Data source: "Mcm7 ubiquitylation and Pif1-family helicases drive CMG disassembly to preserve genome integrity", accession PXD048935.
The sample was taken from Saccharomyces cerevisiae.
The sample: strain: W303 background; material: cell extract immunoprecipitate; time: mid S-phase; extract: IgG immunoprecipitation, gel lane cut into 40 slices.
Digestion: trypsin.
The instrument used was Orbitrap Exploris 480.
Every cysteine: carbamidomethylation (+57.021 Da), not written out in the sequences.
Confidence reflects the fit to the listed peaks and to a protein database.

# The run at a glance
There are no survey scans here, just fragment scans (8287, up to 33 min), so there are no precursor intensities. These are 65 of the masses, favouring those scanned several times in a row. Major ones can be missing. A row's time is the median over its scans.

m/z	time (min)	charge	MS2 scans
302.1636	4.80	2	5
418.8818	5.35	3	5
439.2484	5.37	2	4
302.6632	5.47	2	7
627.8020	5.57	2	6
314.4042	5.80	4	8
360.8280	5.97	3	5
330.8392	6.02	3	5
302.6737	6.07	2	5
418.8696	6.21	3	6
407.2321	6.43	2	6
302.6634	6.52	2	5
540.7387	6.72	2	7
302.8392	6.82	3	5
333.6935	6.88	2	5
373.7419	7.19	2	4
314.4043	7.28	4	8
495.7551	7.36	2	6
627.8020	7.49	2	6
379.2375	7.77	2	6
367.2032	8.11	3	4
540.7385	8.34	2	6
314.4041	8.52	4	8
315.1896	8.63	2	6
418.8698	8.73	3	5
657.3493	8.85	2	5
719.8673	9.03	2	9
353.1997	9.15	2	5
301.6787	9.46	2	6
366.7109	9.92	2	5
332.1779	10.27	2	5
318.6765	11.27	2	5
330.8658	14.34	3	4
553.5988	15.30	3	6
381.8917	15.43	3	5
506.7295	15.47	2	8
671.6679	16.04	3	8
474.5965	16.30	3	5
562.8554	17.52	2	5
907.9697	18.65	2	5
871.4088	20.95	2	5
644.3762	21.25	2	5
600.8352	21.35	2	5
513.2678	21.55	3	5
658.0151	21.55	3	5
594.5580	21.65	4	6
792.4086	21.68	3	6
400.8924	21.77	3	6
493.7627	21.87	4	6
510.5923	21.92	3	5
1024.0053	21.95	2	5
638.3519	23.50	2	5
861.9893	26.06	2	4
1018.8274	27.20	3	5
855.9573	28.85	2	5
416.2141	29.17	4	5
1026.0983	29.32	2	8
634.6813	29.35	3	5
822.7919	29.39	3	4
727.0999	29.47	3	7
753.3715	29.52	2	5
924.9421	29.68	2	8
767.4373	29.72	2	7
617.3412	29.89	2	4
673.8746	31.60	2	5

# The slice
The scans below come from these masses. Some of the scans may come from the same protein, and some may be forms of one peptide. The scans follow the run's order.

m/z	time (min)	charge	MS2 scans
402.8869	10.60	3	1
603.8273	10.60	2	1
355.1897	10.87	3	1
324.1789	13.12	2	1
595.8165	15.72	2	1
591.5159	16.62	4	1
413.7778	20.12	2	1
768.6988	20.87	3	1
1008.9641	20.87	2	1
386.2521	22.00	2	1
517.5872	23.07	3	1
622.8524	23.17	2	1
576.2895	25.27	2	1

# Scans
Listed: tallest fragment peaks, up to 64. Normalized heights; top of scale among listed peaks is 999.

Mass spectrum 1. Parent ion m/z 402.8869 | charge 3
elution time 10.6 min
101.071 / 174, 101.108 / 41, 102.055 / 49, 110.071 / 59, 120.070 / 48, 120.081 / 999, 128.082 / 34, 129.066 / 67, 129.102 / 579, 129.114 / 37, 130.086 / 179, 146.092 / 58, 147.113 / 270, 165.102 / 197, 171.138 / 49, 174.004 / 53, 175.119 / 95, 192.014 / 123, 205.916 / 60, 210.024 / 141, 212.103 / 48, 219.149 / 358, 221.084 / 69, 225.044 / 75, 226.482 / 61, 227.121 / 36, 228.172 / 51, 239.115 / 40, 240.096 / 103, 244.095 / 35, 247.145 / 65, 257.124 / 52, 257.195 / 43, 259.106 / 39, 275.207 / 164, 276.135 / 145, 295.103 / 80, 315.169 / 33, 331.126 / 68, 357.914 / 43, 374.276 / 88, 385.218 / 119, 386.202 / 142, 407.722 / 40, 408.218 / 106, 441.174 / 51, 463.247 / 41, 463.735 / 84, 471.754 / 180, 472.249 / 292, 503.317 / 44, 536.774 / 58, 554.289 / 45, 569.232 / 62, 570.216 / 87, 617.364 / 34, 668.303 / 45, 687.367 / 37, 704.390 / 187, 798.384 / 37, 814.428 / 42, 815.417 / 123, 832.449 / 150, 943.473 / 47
Ranking:
#1 VFQQSNEVKK, probability 99%
Source protein: Cullin-8 (RTT101, P47050)
Peak annotations:
ion	m/z
y_1	147.113
y_2	275.207
y_3	374.276
y_4	503.317
y_5	617.364
y_6	704.390
y_7	832.449
y_9²⁺	554.289
b_2	247.145
y_1-H2O	129.102
y_1-NH3	130.086
y_2-H2O	257.195
y_6-NH3	687.367
y_7-H2O	814.428
y_7-NH3	815.417
y_7-H2O²⁺	407.722
y_7-NH3²⁺	408.218
y_8-NH3	943.473
y_8-H2O²⁺	471.754
y_8-NH3²⁺	472.249
a_2	219.149
internal VK	228.172
internal NE	244.095
internal QQ	257.124
internal FQ	276.135
internal SNE	331.126
immonium Q	101.071
immonium K	101.108
immonium E	102.055
immonium F	120.081

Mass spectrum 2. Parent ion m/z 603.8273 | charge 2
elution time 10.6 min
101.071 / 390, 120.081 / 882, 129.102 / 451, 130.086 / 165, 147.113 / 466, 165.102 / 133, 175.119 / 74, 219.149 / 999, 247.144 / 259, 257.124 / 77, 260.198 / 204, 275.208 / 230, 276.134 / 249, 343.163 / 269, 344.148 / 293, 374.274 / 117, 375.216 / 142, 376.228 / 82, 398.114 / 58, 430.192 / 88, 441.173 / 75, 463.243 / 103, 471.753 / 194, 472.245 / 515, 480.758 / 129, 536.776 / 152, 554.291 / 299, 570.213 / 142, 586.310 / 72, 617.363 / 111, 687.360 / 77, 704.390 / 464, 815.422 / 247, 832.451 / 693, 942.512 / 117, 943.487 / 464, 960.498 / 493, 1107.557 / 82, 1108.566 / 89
The same neutral mass as scan 1, at another charge and at about the same time. The peaks in common include scan 1's b_2, y_1, y_2, y_3, y_5, y_6, y_7 and y_9²⁺.
Ranking:
#1 VFQQSNEVKK, probability 99%
Source protein: Cullin-8 (RTT101, P47050)
Peak annotations:
ion	m/z
y_1	147.113
y_2	275.208
y_3	374.274
y_5	617.363
y_6	704.390
y_7	832.451
y_8	960.498
y_8²⁺	480.758
y_9²⁺	554.291
b_2	247.144
y_1-H2O	129.102
y_1-NH3	130.086
y_6-NH3	687.360
y_7-NH3	815.422
y_8-H2O	942.512
y_8-NH3	943.487
y_8-H2O²⁺	471.753
y_8-NH3²⁺	472.245
a_2	219.149
internal QQ	257.124
internal FQ	276.134
internal NEV	343.163
internal SNEV	430.192
immonium Q	101.071
immonium F	120.081

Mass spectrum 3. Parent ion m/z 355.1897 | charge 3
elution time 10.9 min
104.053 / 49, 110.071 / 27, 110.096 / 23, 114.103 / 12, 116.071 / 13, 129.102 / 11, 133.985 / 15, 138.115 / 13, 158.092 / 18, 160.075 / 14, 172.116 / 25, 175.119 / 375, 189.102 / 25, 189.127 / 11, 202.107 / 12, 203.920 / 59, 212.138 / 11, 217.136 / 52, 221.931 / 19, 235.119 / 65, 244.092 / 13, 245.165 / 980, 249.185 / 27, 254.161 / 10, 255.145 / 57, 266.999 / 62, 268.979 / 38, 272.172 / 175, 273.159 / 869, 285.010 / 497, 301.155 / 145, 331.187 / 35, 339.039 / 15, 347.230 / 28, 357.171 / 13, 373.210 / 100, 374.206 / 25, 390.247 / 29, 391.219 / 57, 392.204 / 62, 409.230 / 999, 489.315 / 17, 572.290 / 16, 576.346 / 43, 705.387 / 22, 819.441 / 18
Ranking:
#1 MINESVSKR, probability 99%
Source protein: Cullin-8 (RTT101, P47050)
Peak annotations:
ion	m/z
y_1	175.119
y_3	390.247
y_4	489.315
y_4²⁺	245.165
y_5	576.346
y_6	705.387
y_7	819.441
y_1-NH3	158.092
a_2	217.136
immonium M	104.053

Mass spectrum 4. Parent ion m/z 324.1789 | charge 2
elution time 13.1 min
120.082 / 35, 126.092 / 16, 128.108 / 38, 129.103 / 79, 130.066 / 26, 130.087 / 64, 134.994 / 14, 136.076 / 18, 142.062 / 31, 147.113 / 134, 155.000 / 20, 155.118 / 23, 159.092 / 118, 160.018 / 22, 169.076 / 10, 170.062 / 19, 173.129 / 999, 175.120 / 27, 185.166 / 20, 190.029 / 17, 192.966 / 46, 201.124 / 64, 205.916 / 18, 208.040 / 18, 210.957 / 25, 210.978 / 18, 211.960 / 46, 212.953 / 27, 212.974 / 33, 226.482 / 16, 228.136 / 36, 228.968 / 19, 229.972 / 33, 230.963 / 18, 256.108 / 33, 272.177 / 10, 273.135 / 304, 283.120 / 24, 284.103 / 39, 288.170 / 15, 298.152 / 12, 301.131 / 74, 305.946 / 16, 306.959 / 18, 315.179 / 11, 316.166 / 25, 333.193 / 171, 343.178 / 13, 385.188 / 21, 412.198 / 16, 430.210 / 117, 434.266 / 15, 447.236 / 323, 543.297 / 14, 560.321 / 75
Ranking: unassigned

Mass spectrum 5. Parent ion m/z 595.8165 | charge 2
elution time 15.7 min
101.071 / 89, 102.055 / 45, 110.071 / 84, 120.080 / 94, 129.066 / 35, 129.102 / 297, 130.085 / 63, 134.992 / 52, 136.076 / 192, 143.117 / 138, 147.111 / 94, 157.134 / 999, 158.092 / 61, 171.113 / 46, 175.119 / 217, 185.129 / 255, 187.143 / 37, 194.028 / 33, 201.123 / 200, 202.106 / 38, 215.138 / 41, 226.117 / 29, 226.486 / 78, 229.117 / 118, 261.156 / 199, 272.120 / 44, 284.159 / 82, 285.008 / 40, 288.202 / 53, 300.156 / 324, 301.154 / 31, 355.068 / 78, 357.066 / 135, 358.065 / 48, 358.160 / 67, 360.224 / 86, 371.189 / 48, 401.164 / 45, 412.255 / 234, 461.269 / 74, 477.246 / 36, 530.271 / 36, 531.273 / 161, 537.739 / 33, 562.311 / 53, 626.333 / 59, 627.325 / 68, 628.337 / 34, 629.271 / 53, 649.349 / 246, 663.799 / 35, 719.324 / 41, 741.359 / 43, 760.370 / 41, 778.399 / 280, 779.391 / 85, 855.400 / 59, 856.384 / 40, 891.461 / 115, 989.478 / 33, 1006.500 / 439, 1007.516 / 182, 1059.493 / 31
Ranking:
#1 AIDLESTTVNK, probability 99%
Source protein: Pre-mRNA-splicing factor 6 (PRP6, P19735)
Peak annotations:
ion	m/z
y_1	147.111
y_2	261.156
y_3	360.224
y_4	461.269
y_5	562.311
y_6	649.349
y_7	778.399
y_8	891.461
y_9	1006.500
b_2	185.129
b_3	300.156
y_1-H2O	129.102
y_1-NH3	130.085
y_7-H2O	760.370
y_9-NH3	989.478
a_2	157.134
internal TV	201.123
internal ID	229.117
internal DLE	358.160
immonium E	102.055

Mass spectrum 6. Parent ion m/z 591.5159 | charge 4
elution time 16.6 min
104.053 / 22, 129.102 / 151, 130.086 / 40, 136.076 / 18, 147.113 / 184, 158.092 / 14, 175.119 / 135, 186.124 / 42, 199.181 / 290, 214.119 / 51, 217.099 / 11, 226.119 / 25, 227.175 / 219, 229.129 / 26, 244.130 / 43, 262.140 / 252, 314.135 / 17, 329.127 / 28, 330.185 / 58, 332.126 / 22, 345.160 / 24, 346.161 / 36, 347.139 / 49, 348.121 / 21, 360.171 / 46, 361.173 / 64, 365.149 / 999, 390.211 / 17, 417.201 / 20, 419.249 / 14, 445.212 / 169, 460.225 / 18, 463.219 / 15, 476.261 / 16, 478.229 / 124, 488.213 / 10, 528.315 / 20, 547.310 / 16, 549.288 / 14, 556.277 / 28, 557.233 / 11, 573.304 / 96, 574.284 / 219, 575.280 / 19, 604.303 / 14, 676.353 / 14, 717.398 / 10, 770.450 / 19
Ranking: unassigned

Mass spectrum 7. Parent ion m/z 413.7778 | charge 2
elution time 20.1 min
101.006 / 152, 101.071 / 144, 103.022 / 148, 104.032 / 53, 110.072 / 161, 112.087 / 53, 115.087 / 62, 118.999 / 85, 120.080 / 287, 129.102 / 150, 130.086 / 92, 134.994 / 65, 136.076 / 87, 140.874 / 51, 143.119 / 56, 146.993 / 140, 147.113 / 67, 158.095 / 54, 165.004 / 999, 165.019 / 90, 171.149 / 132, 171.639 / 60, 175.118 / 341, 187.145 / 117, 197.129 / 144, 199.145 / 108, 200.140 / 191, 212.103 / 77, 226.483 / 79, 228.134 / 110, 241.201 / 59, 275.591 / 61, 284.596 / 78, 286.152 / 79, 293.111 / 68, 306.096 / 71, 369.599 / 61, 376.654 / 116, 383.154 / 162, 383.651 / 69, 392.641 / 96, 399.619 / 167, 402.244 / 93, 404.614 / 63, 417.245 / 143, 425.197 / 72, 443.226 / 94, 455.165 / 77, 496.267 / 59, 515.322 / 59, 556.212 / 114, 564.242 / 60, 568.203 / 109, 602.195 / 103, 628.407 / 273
Ranking:
#1 VVLIGGLR, probability 70%
Source protein: Guanine nucleotide-binding protein subunit beta 1 (GPB1, Q08886), if the peptide is right
Peak annotations:
ion	m/z
y_1	175.118
y_4	402.244
y_5	515.322
y_6	628.407
b_2	199.145
y_1-NH3	158.095
a_2	171.149
immonium R-NH3	112.087

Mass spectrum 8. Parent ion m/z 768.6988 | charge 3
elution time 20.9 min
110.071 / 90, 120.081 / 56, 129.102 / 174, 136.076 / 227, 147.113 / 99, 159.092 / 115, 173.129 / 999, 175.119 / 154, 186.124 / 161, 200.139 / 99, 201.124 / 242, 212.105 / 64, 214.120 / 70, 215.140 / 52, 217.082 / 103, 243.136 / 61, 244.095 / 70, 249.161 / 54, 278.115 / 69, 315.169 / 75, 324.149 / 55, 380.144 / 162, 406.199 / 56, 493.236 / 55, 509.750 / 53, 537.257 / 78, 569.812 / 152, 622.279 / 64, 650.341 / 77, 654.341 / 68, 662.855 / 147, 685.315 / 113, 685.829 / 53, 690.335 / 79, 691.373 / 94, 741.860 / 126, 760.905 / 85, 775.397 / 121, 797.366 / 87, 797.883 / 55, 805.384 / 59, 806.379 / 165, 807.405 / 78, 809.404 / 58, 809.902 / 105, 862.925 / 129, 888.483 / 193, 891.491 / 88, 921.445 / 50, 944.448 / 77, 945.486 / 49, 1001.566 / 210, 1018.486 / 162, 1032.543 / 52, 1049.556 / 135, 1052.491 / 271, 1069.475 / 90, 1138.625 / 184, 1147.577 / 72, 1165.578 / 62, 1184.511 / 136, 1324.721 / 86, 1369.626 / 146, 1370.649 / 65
Ranking:
#1 SISEYIEIGKDTYDEEKER, probability 99%
Source protein: Cullin-8 (RTT101, P47050)
Peak annotations:
ion	m/z
y_1	175.119
y_5	690.335
y_6	805.384
y_8	1069.475
y_9	1184.511
y_11	1369.626
y_11²⁺	685.315
y_12²⁺	741.860
y_13²⁺	806.379
y_14²⁺	862.925
y_15²⁺	944.448
y_17²⁺	1052.491
b_2	201.124
y_13-H2O²⁺	797.366
a_2	173.129
internal GK	186.124
internal IE-CO	215.140
internal SE	217.082
internal IE	243.136
internal SEY	380.144
internal EYI	406.199
immonium Y	136.076

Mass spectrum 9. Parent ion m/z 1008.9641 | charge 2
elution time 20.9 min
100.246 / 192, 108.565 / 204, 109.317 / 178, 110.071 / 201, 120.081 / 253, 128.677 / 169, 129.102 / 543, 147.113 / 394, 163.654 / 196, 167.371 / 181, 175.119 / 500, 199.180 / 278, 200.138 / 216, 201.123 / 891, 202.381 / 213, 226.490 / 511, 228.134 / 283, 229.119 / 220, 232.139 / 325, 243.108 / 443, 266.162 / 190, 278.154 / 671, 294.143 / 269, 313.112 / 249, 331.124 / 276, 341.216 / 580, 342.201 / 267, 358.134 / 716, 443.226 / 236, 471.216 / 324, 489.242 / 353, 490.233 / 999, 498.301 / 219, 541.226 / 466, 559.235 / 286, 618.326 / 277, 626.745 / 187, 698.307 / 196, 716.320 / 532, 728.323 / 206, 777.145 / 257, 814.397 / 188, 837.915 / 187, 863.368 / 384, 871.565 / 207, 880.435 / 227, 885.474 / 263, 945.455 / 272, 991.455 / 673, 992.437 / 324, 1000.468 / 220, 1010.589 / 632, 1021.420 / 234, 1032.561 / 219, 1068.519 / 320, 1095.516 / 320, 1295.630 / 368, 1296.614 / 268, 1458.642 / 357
Ranking:
#1 DIDNTYSINESFKPDMK, probability 99%
Source protein: Cullin-8 (RTT101, P47050)
Peak annotations:
ion	m/z
y_1	147.113
y_2	278.154
y_4	490.233
y_5	618.326
y_9	1095.516
y_11	1295.630
b_2	229.119
b_5	559.235
y_1-H2O	129.102
b_5-H2O	541.226
a_2	201.123
internal DNT-H2O	313.112
internal DNT	331.124
immonium F	120.081

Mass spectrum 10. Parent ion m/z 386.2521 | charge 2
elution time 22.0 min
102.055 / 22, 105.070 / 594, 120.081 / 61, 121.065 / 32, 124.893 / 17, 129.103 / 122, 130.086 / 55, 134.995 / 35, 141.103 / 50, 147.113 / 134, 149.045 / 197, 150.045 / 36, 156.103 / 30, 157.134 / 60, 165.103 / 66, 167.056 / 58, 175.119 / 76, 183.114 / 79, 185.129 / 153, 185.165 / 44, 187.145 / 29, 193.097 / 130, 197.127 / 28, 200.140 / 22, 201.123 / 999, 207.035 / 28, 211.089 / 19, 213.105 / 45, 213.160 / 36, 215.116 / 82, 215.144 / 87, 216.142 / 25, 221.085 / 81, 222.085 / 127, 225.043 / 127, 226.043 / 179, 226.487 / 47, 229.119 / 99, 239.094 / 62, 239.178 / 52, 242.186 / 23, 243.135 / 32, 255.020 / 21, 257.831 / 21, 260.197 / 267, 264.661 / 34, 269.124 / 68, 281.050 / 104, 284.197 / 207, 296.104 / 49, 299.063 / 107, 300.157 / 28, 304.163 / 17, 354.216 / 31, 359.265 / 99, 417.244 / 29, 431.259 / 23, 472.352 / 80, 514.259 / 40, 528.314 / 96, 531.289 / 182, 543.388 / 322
Ranking:
#1 DLALVLK, probability 75%
Source protein: Cullin-8 (RTT101, P47050), if the peptide is right
Peak annotations:
ion	m/z
y_1	147.113
y_2	260.197
y_3	359.265
y_4	472.352
y_5	543.388
b_2	229.119
b_3	300.157
y_1-H2O	129.103
y_1-NH3	130.086
y_2-H2O	242.186
a_2	201.123
internal ALV	284.197

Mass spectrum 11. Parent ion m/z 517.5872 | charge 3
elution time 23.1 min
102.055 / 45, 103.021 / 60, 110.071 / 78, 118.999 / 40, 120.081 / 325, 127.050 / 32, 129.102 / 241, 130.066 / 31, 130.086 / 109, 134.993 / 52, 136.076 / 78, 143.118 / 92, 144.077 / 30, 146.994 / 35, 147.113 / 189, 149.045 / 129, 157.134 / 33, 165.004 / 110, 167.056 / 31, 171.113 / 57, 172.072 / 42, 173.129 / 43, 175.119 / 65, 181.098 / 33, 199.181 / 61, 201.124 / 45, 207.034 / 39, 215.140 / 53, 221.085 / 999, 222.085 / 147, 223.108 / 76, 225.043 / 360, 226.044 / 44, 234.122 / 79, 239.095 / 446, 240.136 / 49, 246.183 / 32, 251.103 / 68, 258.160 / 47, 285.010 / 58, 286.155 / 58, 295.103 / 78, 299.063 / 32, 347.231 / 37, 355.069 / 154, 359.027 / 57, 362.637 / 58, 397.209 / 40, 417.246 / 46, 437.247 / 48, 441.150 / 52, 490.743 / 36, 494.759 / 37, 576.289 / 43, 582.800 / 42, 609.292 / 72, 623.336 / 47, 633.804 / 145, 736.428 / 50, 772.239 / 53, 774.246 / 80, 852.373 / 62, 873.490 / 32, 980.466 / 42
Ranking:
#1 NGLDYDHLFETVK, probability 99%
Source protein: Cullin-8 (RTT101, P47050)
Peak annotations:
ion	m/z
y_1	147.113
y_2	246.183
y_3	347.231
y_5	623.336
y_6	736.428
y_7	873.490
y_7²⁺	437.247
y_8²⁺	494.759
y_9²⁺	576.289
y_10²⁺	633.804
b_2	172.072
y_1-H2O	129.102
y_1-NH3	130.086
a_2	144.077
immonium E	102.055
immonium H	110.071
immonium F	120.081
immonium Y	136.076

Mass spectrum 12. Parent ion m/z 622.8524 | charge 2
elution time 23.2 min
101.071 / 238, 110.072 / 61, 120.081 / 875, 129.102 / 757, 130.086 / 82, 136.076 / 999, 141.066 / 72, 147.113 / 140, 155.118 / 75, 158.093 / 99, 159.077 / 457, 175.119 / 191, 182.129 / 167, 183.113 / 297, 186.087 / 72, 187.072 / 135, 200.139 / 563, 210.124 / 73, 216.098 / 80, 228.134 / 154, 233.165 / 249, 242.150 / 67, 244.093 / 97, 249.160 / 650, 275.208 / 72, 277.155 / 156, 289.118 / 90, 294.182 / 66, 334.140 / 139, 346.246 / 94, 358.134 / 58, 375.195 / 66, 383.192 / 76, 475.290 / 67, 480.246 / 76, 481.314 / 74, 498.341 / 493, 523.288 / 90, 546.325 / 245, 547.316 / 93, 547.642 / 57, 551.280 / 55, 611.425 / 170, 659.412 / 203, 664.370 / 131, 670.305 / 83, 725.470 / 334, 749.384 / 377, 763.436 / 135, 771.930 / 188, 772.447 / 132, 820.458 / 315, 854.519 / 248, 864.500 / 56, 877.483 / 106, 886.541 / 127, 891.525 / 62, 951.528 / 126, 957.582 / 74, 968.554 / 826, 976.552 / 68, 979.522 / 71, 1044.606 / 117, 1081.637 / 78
Ranking:
#1 YLNENLPILR, probability 99%
Source protein: Cullin-8 (RTT101, P47050)
Peak annotations:
ion	m/z
y_1	175.119
y_4	498.341
y_5	611.425
y_6	725.470
y_7	854.519
y_8	968.554
y_9	1081.637
b_2	277.155
y_1-NH3	158.093
y_4-NH3	481.314
y_8-NH3	951.528
a_2	249.160
internal NEN	358.134
immonium Y	136.076

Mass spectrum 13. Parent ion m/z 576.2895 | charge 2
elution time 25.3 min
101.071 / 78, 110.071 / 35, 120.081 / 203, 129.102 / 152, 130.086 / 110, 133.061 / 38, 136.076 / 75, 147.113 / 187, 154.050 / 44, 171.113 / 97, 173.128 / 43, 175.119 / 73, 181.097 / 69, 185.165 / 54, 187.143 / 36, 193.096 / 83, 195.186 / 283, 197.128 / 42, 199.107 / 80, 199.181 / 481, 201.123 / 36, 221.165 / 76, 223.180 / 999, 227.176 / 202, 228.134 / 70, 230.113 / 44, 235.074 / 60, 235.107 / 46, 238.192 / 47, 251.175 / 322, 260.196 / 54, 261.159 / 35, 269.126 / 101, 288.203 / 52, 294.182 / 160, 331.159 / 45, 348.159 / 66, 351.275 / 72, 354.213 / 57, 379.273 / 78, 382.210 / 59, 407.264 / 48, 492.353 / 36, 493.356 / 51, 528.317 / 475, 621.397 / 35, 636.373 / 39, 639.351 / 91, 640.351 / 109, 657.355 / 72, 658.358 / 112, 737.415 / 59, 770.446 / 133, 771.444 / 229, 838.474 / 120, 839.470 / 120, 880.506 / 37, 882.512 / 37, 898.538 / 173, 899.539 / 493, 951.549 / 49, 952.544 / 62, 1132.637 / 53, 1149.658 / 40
Ranking: no confident match
Some peaks fit a peptide that may have been co-isolated: LILSM(ox)PTLTTTQIFK, 3+, precursor 574.99. Ions: y_1 147.113, b_2 227.176, y_2 294.182, y_3 407.264, y_5 636.373, y_6 737.415, y_8 951.549, y_10 1149.658

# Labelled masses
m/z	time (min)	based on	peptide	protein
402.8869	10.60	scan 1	VFQQSNEVKK	RTT101
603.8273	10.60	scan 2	VFQQSNEVKK	RTT101
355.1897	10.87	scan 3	MINESVSKR	RTT101
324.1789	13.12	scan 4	unassigned	-
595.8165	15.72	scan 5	AIDLESTTVNK	PRP6
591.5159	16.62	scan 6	unassigned	-
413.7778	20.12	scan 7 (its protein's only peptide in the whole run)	VVLIGGLR (uncertain)	GPB1, if the peptide is right (rests on one peptide)
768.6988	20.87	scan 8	SISEYIEIGKDTYDEEKER	RTT101
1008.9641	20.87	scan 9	DIDNTYSINESFKPDMK	RTT101
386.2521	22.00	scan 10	DLALVLK (uncertain)	RTT101, if the peptide is right
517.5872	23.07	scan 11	NGLDYDHLFETVK	RTT101
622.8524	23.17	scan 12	YLNENLPILR	RTT101
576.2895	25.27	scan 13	unassigned	-

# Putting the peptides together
- Scans 1, 2, 3, 8, 9, 11 and 12: 6 peptides of Cullin-8 (RTT101, P47050). These scans cover residues 1-9, 327-345, 464-473, 602-611, 722-738 and 795-807 of its 842 residues. Scan 10 may belong here too.